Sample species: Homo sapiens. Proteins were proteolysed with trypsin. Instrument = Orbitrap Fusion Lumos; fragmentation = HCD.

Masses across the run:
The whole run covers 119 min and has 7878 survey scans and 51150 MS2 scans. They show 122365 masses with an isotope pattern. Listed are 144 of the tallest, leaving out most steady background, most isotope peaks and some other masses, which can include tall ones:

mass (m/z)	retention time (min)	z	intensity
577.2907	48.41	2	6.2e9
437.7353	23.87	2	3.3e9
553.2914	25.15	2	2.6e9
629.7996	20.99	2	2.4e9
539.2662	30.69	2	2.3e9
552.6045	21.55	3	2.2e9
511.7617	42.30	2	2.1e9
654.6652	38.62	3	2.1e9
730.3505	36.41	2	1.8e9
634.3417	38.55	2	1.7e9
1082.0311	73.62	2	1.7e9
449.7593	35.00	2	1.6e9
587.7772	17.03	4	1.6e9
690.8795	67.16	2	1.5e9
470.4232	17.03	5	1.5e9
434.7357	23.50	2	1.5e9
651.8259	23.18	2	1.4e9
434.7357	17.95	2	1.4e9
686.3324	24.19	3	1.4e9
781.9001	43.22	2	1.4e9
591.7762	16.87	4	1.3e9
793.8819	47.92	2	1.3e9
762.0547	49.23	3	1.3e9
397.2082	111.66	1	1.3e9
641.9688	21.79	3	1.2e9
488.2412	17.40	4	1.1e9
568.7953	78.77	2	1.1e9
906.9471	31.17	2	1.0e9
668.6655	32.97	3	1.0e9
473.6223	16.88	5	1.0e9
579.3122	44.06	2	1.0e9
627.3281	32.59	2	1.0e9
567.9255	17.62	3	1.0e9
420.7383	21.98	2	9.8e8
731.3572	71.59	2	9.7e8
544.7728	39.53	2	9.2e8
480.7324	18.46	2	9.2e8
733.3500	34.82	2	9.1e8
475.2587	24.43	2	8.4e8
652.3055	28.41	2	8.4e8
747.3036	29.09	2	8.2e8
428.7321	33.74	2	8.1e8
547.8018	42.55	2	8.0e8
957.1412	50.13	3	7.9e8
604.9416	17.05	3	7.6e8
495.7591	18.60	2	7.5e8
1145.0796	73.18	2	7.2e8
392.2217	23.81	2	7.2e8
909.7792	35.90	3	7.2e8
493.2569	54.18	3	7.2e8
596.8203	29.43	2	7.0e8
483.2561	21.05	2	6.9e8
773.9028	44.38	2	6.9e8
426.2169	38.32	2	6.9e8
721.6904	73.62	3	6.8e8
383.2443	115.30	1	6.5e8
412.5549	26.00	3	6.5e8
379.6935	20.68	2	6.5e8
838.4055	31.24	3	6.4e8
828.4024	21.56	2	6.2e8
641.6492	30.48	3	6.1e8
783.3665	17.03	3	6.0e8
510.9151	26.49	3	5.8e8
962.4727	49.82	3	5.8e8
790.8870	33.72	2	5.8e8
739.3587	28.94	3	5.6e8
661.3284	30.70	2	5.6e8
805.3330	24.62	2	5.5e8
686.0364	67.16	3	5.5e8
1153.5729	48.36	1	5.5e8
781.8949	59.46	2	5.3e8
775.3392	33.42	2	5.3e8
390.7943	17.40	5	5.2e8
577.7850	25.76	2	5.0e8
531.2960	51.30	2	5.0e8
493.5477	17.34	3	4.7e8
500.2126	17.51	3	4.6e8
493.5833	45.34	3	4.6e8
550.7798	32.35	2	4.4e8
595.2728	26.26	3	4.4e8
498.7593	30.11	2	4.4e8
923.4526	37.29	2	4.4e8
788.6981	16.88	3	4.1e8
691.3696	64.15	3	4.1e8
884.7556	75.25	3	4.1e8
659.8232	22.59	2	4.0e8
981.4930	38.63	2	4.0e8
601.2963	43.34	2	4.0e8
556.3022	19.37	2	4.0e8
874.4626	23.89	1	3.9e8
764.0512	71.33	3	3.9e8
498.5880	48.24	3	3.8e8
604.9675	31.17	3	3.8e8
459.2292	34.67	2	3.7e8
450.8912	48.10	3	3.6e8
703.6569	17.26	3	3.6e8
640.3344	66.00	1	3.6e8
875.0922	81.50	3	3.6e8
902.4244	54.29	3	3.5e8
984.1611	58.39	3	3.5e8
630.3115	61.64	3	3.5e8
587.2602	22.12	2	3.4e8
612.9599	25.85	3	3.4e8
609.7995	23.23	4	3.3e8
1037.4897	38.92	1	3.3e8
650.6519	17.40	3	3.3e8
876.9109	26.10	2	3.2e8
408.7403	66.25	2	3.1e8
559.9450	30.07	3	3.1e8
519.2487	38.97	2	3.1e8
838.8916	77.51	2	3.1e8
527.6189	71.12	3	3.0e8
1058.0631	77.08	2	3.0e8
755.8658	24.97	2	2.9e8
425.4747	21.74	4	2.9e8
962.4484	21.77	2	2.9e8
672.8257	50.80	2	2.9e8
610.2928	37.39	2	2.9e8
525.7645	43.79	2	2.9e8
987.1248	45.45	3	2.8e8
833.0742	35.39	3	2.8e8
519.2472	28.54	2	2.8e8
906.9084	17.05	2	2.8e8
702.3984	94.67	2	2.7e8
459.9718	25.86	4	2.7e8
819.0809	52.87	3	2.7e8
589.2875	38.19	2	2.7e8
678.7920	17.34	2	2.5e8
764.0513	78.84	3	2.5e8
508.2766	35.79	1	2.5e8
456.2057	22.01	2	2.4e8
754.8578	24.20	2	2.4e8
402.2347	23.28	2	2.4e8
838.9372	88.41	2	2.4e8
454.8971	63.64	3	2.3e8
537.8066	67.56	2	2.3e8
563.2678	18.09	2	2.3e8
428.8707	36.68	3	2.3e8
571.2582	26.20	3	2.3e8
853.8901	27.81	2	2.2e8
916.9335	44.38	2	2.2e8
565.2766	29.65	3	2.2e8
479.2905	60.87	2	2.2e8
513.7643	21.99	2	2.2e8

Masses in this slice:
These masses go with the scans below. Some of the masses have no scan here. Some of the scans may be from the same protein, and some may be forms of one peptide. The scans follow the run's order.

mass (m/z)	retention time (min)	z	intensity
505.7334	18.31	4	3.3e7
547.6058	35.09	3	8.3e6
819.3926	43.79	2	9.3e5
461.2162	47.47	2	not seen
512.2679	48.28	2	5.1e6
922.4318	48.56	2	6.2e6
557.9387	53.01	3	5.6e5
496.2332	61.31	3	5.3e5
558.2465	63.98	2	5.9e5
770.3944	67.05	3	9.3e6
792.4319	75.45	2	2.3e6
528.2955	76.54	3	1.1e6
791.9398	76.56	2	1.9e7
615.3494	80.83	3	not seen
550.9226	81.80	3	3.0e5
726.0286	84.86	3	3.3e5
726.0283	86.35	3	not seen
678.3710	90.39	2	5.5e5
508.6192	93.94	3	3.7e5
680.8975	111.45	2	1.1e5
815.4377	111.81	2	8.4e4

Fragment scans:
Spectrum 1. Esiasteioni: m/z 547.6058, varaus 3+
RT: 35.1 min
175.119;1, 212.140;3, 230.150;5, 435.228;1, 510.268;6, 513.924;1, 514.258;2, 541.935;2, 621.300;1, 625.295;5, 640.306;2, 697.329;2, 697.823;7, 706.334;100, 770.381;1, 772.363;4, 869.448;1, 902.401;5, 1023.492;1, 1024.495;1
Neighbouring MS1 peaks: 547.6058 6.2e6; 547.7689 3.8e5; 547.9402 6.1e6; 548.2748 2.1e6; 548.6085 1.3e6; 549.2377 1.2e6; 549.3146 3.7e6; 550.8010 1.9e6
Assignments: 175.119: y1, 510.268: y4, 625.295: y5, 772.363: y6, 706.334: y11²⁺, 770.381: y12²⁺, 513.924: y12³⁺, 230.150: b2, 869.448: b7, 435.228: b7²⁺, 697.329: y11-H2O²⁺, 697.823: y11-NH3²⁺, 212.140: b2-H2O, 541.935: precursor-NH3³⁺, 640.306: int PREEQ, 514.258: y12³⁺ M+1
Proposed sequence: TKPREEQFN(deam)STFR, 99%
Protein: Immunoglobulin heavy constant gamma 2 (IGHG2, P01859)

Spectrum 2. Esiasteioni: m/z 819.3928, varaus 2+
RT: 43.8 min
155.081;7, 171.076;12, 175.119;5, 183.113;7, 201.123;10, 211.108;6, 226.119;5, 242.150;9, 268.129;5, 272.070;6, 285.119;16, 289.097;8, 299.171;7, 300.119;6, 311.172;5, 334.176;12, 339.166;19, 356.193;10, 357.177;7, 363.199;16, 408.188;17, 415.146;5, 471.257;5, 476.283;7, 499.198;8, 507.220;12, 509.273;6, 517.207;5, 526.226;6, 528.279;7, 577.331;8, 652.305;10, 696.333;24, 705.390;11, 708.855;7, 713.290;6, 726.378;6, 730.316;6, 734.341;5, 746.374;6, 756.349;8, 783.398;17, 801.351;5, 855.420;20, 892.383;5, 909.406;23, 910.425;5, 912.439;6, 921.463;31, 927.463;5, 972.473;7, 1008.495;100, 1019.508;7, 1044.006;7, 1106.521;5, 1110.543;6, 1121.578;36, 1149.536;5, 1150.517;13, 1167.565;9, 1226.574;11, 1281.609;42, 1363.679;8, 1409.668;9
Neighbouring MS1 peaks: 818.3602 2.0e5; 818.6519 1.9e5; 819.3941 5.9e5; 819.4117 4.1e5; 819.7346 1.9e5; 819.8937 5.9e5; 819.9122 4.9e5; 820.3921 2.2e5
Assignments: 175.119: y1, 363.199: y3, 476.283: y4, 577.331: y5, 705.390: y6, 921.463: y8, 1008.495: y9, 1121.578: y10, 1281.609: y11, 1409.668: y12, 357.177: b3, 517.207: b4, 696.333: y12-H2O²⁺, 211.108: b2-H2O, 339.166: b3-H2O, 499.198: b4-H2O, 801.351: b7-NH3, 201.123: a2, 289.097: int QC(cam)
Proposed sequence: EVQC(cam)LSTN(deam)QTLSTR, 95%
Protein: ADAMTS-like protein 4 (ADAMTSL4, Q6UY14)

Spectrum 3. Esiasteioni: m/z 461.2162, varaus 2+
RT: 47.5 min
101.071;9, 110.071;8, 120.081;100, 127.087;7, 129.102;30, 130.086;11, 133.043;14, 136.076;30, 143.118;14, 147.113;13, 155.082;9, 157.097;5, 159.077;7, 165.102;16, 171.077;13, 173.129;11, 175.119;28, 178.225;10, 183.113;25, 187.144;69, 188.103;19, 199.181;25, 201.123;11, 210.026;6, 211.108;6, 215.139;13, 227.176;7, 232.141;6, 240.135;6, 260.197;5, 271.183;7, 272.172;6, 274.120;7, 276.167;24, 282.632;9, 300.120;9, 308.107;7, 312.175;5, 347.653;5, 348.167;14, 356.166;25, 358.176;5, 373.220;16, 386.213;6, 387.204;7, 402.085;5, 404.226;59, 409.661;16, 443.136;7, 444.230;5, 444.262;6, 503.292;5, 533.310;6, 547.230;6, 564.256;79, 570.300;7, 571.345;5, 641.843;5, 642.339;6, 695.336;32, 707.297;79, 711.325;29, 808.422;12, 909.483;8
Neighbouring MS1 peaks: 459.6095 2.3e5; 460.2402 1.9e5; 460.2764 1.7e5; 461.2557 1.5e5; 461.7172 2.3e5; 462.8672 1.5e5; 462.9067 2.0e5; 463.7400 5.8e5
Assignments: 175.119: y1, 276.167: y2, 404.226: y3, 564.256: y4, 282.632: y4²⁺, 711.325: y5, 356.166: y5²⁺, 211.108: b2, 358.176: b3, 386.213: y3-H2O, 547.230: y4-NH3, 274.120: y4-NH3²⁺, 347.653: y5-NH3²⁺, 183.113: a2, 101.071: Imm-Q, 120.081: Imm-F, 133.043: Imm-C(cam)
Proposed sequence: (pyro)-QVFC(cam)QTR, 95%
Protein: ADAMTS-like protein 1 (ADAMTSL1, Q8N6G6)

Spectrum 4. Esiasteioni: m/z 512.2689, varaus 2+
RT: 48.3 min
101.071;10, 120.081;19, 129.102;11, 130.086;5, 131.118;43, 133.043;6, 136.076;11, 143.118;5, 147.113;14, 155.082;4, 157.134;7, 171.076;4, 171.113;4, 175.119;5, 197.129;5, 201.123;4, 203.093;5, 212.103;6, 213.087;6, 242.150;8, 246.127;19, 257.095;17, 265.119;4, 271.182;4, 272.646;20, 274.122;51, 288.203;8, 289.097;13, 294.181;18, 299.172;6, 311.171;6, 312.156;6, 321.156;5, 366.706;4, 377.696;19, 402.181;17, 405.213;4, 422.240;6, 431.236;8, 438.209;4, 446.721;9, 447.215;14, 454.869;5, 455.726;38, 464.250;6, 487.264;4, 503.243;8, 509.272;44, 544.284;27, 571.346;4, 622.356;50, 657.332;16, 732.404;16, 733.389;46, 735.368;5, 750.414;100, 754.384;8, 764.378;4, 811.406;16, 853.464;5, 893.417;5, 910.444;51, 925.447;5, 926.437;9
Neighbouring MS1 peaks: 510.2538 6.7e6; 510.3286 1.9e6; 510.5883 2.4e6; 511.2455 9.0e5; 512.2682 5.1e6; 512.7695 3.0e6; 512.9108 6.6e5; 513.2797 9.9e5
Assignments: 147.113: y1, 294.181: y2, 422.240: y3, 509.272: y4, 622.356: y5, 750.414: y6, 910.444: y7, 455.726: y7²⁺, 274.122: b2, 402.181: b3, 129.102: y1-H2O, 130.086: y1-NH3, 405.213: y3-NH3, 732.404: y6-H2O, 733.389: y6-NH3, 366.706: y6-H2O²⁺, 893.417: y7-NH3, 446.721: y7-H2O²⁺, 447.215: y7-NH3²⁺, 246.127: a2, 201.123: int LS, 242.150: int QL, 289.097: int C(cam)Q, 101.071: Imm-Q, 120.081: Imm-F, 133.043: Imm-C(cam)
Proposed sequence: LC(cam)QLSQFK, 99%
Protein: ADAMTS-like protein 1 (ADAMTSL1, Q8N6G6)

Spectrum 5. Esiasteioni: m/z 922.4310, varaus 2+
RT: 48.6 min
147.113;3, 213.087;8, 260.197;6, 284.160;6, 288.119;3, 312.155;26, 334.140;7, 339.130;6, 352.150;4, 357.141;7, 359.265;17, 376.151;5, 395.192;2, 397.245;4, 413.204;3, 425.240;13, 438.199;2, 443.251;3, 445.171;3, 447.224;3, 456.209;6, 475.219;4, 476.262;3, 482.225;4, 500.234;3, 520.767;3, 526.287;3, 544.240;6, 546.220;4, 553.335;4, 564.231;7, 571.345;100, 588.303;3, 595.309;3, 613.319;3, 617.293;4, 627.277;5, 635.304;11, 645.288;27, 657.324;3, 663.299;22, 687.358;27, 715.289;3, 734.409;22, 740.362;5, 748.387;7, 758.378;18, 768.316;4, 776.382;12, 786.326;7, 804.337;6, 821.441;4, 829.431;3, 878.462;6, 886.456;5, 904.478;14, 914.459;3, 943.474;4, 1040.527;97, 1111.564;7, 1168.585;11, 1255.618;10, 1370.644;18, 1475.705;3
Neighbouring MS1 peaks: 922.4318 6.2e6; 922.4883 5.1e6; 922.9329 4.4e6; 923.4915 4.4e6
Assignments: 476.262: y4, 687.358: y7, 829.431: y9, 886.456: y10, 943.474: y11, 1040.527: y12, 520.767: y12²⁺, 1111.564: y13, 1168.585: y14, 1255.618: y15, 1370.644: y16, 288.119: b3, 804.337: b9, 357.141: b4-H2O, 456.209: b5-H2O, 715.289: b8-H2O, 786.326: b9-H2O
Proposed sequence: N(deam)ATSVDSGAPGGAAPGGPGFR, 98%
Protein: Isoform 2 of Latent-transforming growth factor beta-binding protein 4 (LTBP4, Q8N2S1-2)

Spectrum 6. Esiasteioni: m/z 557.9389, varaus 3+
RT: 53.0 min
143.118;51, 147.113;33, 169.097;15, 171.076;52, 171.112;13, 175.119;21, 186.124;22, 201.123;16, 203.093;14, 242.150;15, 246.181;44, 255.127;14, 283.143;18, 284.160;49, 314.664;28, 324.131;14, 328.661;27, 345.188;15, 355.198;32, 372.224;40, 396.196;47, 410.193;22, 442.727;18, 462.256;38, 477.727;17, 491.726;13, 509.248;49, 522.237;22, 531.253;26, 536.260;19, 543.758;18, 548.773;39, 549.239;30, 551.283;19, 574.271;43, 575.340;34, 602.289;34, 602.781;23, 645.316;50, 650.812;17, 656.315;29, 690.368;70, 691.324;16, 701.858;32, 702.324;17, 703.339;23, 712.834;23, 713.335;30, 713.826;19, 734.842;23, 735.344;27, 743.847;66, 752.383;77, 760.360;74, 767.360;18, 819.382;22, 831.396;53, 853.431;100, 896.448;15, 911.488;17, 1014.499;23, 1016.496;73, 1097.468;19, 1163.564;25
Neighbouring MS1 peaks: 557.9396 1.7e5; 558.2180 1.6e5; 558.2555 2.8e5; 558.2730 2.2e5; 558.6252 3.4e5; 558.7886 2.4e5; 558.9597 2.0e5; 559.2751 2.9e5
Assignments: 147.113: y1, 246.181: y2, 462.256: y4, 575.340: y5, 690.368: y6, 853.431: y7, 1016.496: y8, 1163.564: y9, 650.812: y10²⁺, 743.847: y12²⁺, 186.124: b2, 509.248: b5, 255.127: b5²⁺, 656.315: b6, 328.661: b6²⁺, 819.382: b7, 410.193: b7²⁺, 491.726: b8²⁺, 1097.468: b9, 549.239: b9²⁺, 734.842: y12-H2O²⁺, 169.097: b2-NH3, 201.123: int IS, 324.131: int EGH, 735.344: y12-H2O²⁺ M+1
Proposed sequence: GKEGHFYYN(deam)ISEVK, 99%
Protein: Phospholipid transfer protein (PLTP, P55058)

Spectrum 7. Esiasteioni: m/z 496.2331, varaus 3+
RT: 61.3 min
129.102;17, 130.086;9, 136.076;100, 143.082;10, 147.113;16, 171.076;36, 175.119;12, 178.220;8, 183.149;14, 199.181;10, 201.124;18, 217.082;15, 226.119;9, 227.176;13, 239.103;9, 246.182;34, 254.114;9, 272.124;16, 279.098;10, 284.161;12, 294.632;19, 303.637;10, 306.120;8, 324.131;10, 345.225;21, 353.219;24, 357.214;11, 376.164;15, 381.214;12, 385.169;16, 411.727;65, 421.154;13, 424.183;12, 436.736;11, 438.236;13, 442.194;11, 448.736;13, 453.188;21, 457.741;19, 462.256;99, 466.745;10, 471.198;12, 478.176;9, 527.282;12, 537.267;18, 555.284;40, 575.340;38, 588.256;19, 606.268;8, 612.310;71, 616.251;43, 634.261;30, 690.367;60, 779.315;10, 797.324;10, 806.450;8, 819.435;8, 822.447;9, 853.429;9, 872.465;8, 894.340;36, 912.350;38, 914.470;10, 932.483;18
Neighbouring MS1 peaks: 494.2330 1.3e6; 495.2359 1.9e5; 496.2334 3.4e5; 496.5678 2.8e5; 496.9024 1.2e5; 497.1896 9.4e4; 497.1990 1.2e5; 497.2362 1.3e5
Relative to scan 6, the neutral mass is about 185.12 Da lighter. Recurring here: that scan's y1, y2, y4, y5, y6 and y7. Moved by the same mass: scan 6's b5 to 324.131 (b3 here), b6 to 471.198 (b4 here), b7 to 634.261 (b5 here), b9 to 912.350 (b7 here).
Assignments: 147.113: y1, 246.182: y2, 462.256: y4, 575.340: y5, 690.367: y6, 853.429: y7, 324.131: b3, 471.198: b4, 634.261: b5, 797.324: b6, 912.350: b7, 129.102: y1-H2O, 130.086: y1-NH3, 357.214: y3-H2O, 306.120: b3-H2O, 453.188: b4-H2O, 616.251: b5-H2O, 779.315: b6-H2O, 894.340: b7-H2O, 606.268: a5, 201.124: int IS, 217.082: int SE, 279.098: int YN(deam), 136.076: Imm-Y
Proposed sequence: EGHFYYN(deam)ISEVK, 99%
Protein: Phospholipid transfer protein (PLTP, P55058)

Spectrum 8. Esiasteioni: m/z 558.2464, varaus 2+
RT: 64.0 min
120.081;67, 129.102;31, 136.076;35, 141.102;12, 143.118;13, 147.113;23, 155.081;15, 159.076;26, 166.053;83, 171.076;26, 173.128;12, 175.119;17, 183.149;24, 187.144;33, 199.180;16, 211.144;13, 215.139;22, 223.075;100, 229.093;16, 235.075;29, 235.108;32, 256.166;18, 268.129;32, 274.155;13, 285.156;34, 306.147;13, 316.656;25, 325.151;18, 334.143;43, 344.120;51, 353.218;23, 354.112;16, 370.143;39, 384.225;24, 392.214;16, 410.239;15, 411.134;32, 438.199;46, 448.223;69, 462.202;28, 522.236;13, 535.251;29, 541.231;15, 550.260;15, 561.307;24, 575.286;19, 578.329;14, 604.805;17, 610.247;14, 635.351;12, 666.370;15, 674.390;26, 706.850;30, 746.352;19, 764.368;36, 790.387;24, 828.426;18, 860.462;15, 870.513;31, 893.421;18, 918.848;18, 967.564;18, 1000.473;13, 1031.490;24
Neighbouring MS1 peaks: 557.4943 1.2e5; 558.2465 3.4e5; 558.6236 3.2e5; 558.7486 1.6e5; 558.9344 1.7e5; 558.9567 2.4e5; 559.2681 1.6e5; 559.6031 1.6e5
Assignments: 166.053: y1, 223.075: y2, 370.143: y3, 235.075: b2, 334.143: b3, 462.202: b4, 575.286: b5, 746.352: b7, 893.421: b8, 159.076: y2-CH4SO, 171.076: b2-CH4SO, 306.147: a3, 285.156: int LGN, 120.081: Imm-F
Proposed sequence: M(ox)SVQLGNFGM(ox), 99%
Protein: Asporin (ASPN, Q9BXN1)

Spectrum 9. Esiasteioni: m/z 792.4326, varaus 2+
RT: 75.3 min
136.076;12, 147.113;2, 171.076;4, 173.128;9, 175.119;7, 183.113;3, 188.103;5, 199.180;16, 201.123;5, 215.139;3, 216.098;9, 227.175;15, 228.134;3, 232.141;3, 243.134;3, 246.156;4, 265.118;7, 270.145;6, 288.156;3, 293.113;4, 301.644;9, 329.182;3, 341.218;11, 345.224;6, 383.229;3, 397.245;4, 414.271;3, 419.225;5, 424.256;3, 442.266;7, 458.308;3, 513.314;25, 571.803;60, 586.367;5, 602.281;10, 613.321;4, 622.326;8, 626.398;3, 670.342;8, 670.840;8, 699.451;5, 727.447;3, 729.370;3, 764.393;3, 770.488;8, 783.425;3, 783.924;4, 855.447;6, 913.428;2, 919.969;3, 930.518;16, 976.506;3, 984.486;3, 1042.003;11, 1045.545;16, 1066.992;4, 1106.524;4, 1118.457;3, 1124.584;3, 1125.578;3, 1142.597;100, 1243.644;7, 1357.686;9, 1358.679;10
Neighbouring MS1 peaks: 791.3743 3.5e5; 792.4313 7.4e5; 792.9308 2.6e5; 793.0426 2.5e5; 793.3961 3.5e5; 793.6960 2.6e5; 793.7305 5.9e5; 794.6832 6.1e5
Assignments: 175.119: y1, 246.156: y2, 345.224: y3, 458.308: y4, 586.367: y5, 699.451: y6, 770.488: y7, 930.518: y8, 1045.545: y9, 1142.597: y10, 571.803: y10²⁺, 1243.644: y11, 622.326: y11²⁺, 1357.686: y12, 227.175: b2, 341.218: b3, 442.266: b4, 1125.578: y10-NH3, 613.321: y11-H2O²⁺, 670.342: y12-H2O²⁺, 670.840: y12-NH3²⁺, 424.256: b4-H2O, 199.180: a2, 414.271: a4, 783.425: precursor-H2O²⁺, 783.924: precursor-NH3²⁺, 188.103: int NT-CO, 216.098: int NT, 228.134: int LN, 329.182: int LNT, 1358.679: y12 M+1
Proposed sequence: ILNTPN(deam)C(cam)ALQIVAR, 99%
Protein: Stromal cell-derived factor 1 (CXCL12, P48061)

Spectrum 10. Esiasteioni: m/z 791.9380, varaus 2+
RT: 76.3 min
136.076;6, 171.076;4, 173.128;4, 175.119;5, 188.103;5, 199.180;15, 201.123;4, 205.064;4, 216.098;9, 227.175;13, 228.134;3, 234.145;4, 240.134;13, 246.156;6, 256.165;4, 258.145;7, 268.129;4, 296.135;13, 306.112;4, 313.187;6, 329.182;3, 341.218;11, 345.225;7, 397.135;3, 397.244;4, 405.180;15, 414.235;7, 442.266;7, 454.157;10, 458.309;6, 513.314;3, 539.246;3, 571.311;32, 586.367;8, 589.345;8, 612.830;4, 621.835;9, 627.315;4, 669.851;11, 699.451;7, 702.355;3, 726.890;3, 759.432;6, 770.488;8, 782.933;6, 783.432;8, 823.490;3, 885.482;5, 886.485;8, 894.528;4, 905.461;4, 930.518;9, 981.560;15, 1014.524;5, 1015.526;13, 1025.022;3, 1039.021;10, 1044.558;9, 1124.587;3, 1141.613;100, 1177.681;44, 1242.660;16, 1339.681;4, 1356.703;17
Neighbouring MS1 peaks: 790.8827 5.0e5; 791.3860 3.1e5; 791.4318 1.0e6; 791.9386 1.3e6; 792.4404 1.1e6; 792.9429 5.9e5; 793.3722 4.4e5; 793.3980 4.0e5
Relative to scan 9, the neutral mass is about 0.99 Da lighter. Shared peaks include that scan's y1, y2, y3, y4, y5, y6, y7 and y8. Moved by the same mass, divided by the ion's charge: that scan's y9 to 1044.558, y10 to 1141.613, y10²⁺ to 571.311, y11 to 1242.660, y11²⁺ to 621.835.
Assignments: 175.119: y1, 246.156: y2, 345.225: y3, 458.309: y4, 586.367: y5, 699.451: y6, 770.488: y7, 930.518: y8, 1044.558: y9, 1141.613: y10, 571.311: y10²⁺, 1242.660: y11, 621.835: y11²⁺, 1356.703: y12, 227.175: b2, 341.218: b3, 442.266: b4, 1124.587: y10-NH3, 612.830: y11-H2O²⁺, 1339.681: y12-NH3, 669.851: y12-H2O²⁺, 726.890: y13-NH3²⁺, 199.180: a2, 782.933: precursor-H2O²⁺, 783.432: precursor-NH3²⁺, 188.103: int NT-CO, 216.098: int NT, 228.134: int LN, 313.187: int ALQ, 329.182: int LNT
Proposed sequence: ILNTPNC(cam)ALQIVAR, 99%
Protein: Stromal cell-derived factor 1 (CXCL12, P48061)

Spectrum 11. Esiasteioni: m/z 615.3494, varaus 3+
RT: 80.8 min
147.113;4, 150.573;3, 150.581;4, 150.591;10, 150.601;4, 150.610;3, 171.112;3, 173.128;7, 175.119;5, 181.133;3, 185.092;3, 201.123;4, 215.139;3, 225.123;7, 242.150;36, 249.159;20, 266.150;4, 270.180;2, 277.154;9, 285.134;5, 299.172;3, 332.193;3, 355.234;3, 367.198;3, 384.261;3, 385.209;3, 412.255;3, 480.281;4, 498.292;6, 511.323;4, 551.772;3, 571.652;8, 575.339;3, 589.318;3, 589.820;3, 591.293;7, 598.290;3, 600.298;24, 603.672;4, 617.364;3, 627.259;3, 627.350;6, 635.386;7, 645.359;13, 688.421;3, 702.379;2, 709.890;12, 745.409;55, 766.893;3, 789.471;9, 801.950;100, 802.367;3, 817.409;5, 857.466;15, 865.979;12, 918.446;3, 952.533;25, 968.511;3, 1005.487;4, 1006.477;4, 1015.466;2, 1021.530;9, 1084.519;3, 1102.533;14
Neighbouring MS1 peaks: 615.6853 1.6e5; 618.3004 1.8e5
Assignments: 175.119: y1, 635.386: y5, 1021.530: y9, 589.318: y10²⁺, 709.890: y12²⁺, 745.409: y13²⁺, 801.950: y14²⁺, 865.979: y15²⁺, 242.150: b2, 355.234: b3, 367.198: y6-NH3²⁺, 857.466: y15-NH3²⁺, 225.123: b2-NH3, 185.092: int PS, 249.159: int YL-CO, 277.154: int YL, 589.820: y10²⁺ M+1
Proposed sequence: LQIAQLRPSSN(deam)YLALR, 95%
Protein: ADAMTS-like protein 4 (ADAMTSL4, Q6UY14)

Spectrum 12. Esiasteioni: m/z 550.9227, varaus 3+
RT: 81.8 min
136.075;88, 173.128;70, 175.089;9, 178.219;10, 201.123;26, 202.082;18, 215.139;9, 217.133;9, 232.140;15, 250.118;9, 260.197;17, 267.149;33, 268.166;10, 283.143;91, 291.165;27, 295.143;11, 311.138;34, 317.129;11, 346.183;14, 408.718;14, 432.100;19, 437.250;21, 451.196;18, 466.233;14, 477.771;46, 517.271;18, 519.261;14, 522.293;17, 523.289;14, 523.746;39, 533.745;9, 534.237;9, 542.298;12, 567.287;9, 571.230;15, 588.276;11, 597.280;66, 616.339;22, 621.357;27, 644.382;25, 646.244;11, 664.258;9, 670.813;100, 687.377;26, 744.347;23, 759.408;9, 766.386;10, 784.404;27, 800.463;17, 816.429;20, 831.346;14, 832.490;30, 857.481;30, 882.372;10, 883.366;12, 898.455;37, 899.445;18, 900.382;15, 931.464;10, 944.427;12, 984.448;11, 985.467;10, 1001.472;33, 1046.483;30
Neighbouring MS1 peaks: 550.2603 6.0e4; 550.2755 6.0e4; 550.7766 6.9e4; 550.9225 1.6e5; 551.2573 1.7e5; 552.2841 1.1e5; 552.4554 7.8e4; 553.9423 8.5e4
Assignments: 346.183: y3, 644.382: y6, 759.408: y7, 816.429: y8, 408.718: y8²⁺, 931.464: y9, 466.233: y9²⁺, 1046.483: y10, 523.746: y10²⁺, 597.280: y11²⁺, 670.813: y12²⁺, 744.347: y13²⁺, 311.138: b2, 588.276: y11-H2O²⁺, 283.143: a2, 136.075: Imm-Y
Proposed sequence: YFFFDDGN(deam)GLKGNR, 99%
Protein: Signal peptidase complex subunit 3 (SPCS3, P61009)

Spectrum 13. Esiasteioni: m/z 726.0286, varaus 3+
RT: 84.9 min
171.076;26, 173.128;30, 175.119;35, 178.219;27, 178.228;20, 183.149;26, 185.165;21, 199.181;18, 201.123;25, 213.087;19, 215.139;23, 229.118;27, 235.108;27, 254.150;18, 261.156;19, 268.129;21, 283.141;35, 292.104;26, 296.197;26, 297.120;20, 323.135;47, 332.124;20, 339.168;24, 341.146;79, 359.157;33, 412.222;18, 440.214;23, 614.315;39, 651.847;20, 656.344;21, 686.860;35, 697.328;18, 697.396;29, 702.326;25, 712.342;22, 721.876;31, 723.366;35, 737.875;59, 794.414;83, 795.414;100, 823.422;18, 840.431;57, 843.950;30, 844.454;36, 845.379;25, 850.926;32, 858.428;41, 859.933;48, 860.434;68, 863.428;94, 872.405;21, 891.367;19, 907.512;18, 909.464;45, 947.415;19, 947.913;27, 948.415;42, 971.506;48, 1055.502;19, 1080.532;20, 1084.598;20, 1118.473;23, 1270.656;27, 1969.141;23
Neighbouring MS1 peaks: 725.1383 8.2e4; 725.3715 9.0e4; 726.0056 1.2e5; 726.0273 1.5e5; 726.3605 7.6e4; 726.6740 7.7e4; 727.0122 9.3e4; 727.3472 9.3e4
Assignments: 175.119: y1, 858.428: y7, 971.506: y8, 1084.598: y9, 1270.656: y11, 721.876: y13²⁺, 795.414: y14²⁺, 859.933: y15²⁺, 909.464: y16²⁺, 359.157: b3, 840.431: y7-H2O, 907.512: y8-CH4SO, 850.926: y15-H2O²⁺, 213.087: b2-H2O, 341.146: b3-H2O, 440.214: b4-H2O, 860.434: y15²⁺ M+1
Proposed sequence: ETQVEFATGEILQM(ox)SHIAR, 99%
Protein: Hemicentin-1 (HMCN1, Q96RW7)

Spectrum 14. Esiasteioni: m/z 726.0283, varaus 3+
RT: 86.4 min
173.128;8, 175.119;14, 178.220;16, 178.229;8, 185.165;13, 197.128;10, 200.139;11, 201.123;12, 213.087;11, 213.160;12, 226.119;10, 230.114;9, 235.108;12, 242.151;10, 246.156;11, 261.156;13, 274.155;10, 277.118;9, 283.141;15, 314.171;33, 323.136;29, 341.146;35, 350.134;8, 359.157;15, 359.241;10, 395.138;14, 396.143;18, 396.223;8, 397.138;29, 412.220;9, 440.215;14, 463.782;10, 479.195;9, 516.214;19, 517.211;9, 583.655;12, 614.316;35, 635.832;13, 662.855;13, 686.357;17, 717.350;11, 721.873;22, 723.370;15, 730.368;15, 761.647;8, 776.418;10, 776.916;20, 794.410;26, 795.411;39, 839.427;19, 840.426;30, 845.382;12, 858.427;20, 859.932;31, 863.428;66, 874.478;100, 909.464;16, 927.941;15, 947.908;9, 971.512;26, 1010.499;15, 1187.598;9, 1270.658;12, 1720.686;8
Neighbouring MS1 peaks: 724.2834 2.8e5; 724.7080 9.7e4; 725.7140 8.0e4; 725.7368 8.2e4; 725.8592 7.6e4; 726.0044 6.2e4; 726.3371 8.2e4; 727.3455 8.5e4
The same precursor as scan 13. Shared peaks include scan 13's y1, y7, y8, y11, y13²⁺, y14²⁺, y15²⁺ and y16²⁺.
Assignments: 175.119: y1, 246.156: y2, 359.241: y3, 730.368: y6, 858.427: y7, 971.512: y8, 1270.658: y11, 635.832: y11²⁺, 686.357: y12²⁺, 721.873: y13²⁺, 795.411: y14²⁺, 859.932: y15²⁺, 909.464: y16²⁺, 359.157: b3, 213.087: b2-H2O, 341.146: b3-H2O, 440.215: b4-H2O, 230.114: int ATG
Proposed sequence: ETQVEFATGEILQM(ox)SHIAR, 99%
Protein: Hemicentin-1 (HMCN1, Q96RW7)

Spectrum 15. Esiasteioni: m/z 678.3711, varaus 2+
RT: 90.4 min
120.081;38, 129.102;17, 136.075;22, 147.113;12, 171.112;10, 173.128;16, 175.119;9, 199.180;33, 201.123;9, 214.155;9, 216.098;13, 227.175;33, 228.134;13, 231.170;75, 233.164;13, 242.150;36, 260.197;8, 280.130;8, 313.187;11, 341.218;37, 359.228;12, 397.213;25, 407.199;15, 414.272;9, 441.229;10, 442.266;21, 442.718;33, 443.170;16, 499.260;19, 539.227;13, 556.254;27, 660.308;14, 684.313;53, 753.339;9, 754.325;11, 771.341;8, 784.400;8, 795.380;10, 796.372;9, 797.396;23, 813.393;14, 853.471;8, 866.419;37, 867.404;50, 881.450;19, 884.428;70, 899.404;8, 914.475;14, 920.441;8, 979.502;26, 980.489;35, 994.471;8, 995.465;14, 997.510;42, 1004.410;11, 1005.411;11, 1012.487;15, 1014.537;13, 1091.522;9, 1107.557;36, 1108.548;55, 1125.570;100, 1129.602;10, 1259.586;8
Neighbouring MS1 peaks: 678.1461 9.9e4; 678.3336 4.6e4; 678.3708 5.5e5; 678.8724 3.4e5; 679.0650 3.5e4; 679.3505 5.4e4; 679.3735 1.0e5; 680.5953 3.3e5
Against scan 10, this peptide measures about 227.13 Da lighter. Shared peaks include that scan's b2, b3 and b4. Shifted by that mass: scan 10's y4 to 231.170 (y2 here), y5 to 359.228 (y3 here), y10 to 914.475 (y8 here).
Assignments: 231.170: y2, 359.228: y3, 914.475: y8, 227.175: b2, 341.218: b3, 442.266: b4, 813.393: b7, 884.428: b8, 997.510: b9, 1125.570: b10, 795.380: b7-H2O, 796.372: b7-NH3, 866.419: b8-H2O, 867.404: b8-NH3, 979.502: b9-H2O, 980.489: b9-NH3, 1107.557: b10-H2O, 1108.548: b10-NH3, 199.180: a2, 414.272: a4, 214.155: int LQ-CO, 216.098: int NT, 228.134: int LN, 242.150: int LQ, 313.187: int ALQ, 443.170: int PNC(cam)A, 556.254: int PNC(cam)AL, 684.313: int PNC(cam)ALQ
Proposed sequence: ILNTPNC(cam)ALQIV, 99%
Protein: Stromal cell-derived factor 1 (CXCL12, P48061)

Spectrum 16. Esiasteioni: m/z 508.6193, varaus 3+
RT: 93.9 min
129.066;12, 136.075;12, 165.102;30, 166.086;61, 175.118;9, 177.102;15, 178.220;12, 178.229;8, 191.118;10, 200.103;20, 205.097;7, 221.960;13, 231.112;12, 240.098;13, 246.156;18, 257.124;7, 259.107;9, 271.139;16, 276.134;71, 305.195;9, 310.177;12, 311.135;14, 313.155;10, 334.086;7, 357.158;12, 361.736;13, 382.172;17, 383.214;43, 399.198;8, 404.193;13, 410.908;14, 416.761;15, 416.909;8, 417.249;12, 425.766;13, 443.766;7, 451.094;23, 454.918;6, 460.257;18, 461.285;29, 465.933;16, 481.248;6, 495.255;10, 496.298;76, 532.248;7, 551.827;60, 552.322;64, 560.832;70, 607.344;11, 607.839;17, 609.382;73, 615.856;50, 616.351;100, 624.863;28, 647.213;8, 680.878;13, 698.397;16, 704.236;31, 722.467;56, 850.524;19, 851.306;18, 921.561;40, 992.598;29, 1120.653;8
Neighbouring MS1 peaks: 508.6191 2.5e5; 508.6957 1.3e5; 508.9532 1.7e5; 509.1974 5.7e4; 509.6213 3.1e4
Assignments: 175.118: y1, 246.156: y2, 383.214: y3, 496.298: y4, 609.382: y5, 305.195: y5²⁺, 722.467: y6, 361.736: y6²⁺, 850.524: y7, 425.766: y7²⁺, 921.561: y8, 461.285: y8²⁺, 992.598: y9, 1120.653: y10, 560.832: y10²⁺, 624.863: y11²⁺, 416.909: y11³⁺, 698.397: y12²⁺, 465.933: y12³⁺, 129.066: b2, 276.134: b3, 404.193: b4, 532.248: b5, 417.249: y7-NH3²⁺, 552.322: y10-NH3²⁺, 616.351: y11-NH3²⁺, 200.103: int QA, 257.124: int QQ, 271.139: int QAA, 399.198: int QQAA
Proposed sequence: GAFQQAAQILLHAR, 99%
Protein: Sushi, von Willebrand factor type A, EGF and pentraxin domain-containing protein 1 (SVEP1, Q4LDE5)

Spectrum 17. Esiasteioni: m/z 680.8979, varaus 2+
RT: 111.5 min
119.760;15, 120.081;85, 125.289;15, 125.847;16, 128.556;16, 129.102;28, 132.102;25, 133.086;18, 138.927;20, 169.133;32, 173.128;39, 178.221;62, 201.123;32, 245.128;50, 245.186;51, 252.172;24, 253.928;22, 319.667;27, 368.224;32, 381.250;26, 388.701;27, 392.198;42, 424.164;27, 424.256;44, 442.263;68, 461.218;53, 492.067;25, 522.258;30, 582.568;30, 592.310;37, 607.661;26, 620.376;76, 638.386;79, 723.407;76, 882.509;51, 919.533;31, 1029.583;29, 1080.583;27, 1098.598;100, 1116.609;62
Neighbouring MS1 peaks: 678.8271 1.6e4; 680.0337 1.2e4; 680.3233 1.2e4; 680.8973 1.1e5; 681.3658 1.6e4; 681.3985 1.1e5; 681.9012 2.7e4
Assignments: 132.102: y1, 245.186: y2, 723.407: y6, 919.533: y8, 442.263: b4, 638.386: b6, 368.224: b7²⁺, 882.509: b8, 1029.583: b9, 1116.609: b10, 424.256: b4-H2O, 620.376: b6-H2O, 1098.598: b10-H2O, 173.128: int SL-CO, 201.123: int SL, 245.128: int PF, 381.250: int LAPV, 392.198: int PFF, 592.310: int PFFSL, 120.081: Imm-F
Proposed sequence: EKLAPVPFFSLL, 99%
Protein: Adenine phosphoribosyltransferase (APRT, P07741)

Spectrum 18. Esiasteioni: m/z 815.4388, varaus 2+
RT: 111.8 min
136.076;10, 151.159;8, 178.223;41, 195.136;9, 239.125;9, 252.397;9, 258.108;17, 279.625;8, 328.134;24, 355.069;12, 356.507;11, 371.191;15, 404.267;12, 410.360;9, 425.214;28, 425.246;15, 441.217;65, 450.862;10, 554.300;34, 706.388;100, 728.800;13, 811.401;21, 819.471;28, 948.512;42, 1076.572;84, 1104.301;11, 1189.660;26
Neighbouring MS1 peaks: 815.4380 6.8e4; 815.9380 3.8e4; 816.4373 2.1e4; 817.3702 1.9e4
Assignments: 425.214: y3, 706.388: y6, 819.471: y7, 948.512: y8, 1076.572: y9, 1189.660: y10, 328.134: b3, 441.217: b4, 554.300: b5, 811.401: b7, 258.108: int QE, 371.191: int LQE, 136.076: Imm-Y
Proposed sequence: C(pyrocam)ALLLQEIPAISYR, 70%; alternatively another sequence or form, 30%
Protein: Sushi, von Willebrand factor type A, EGF and pentraxin domain-containing protein 1 (SVEP1, Q4LDE5), if the peptide is right

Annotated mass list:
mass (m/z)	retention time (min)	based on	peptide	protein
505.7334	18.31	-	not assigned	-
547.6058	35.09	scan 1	TKPREEQFN(deam)STFR	IGHG2
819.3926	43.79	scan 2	EVQC(cam)LSTN(deam)QTLSTR	ADAMTSL4
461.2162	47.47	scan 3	(pyro)-QVFC(cam)QTR	ADAMTSL1
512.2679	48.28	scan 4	LC(cam)QLSQFK	ADAMTSL1
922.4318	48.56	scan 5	N(deam)ATSVDSGAPGGAAPGGPGFR	LTBP4
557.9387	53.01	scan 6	GKEGHFYYN(deam)ISEVK	PLTP
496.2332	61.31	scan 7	EGHFYYN(deam)ISEVK	PLTP
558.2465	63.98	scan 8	M(ox)SVQLGNFGM(ox)	ASPN
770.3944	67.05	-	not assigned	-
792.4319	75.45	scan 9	ILNTPN(deam)C(cam)ALQIVAR	CXCL12
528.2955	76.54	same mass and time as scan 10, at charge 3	ILNTPNC(cam)ALQIVAR	CXCL12
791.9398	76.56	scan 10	ILNTPNC(cam)ALQIVAR	CXCL12
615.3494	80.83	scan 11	LQIAQLRPSSN(deam)YLALR	ADAMTSL4
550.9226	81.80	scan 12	YFFFDDGN(deam)GLKGNR	SPCS3
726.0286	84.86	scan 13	ETQVEFATGEILQM(ox)SHIAR	HMCN1
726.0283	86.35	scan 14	ETQVEFATGEILQM(ox)SHIAR	HMCN1
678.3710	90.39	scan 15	ILNTPNC(cam)ALQIV	CXCL12
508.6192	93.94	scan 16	GAFQQAAQILLHAR	SVEP1
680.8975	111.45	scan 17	EKLAPVPFFSLL	APRT
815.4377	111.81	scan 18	C(pyrocam)ALLLQEIPAISYR (uncertain)	SVEP1, if the peptide is right

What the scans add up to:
- Scans 2 and 11: 2 peptides of ADAMTS-like protein 4 (ADAMTSL4, Q6UY14). These scans cover residues 513-528 and 994-1007 of its 1074 residues.
- Scans 3 and 4: 2 peptides of ADAMTS-like protein 1 (ADAMTSL1, Q8N6G6). These scans cover residues 1633-1639 and 1745-1752 of its 1762 residues.
- Scans 6 and 7: 2 peptides of Phospholipid transfer protein (PLTP, P55058). These scans cover residues 56-69 of its 493 residues.
- Scans 9, 10 and 15: 2 peptides of Stromal cell-derived factor 1 (CXCL12, P48061). These scans cover residues 49-62 of its 93 residues.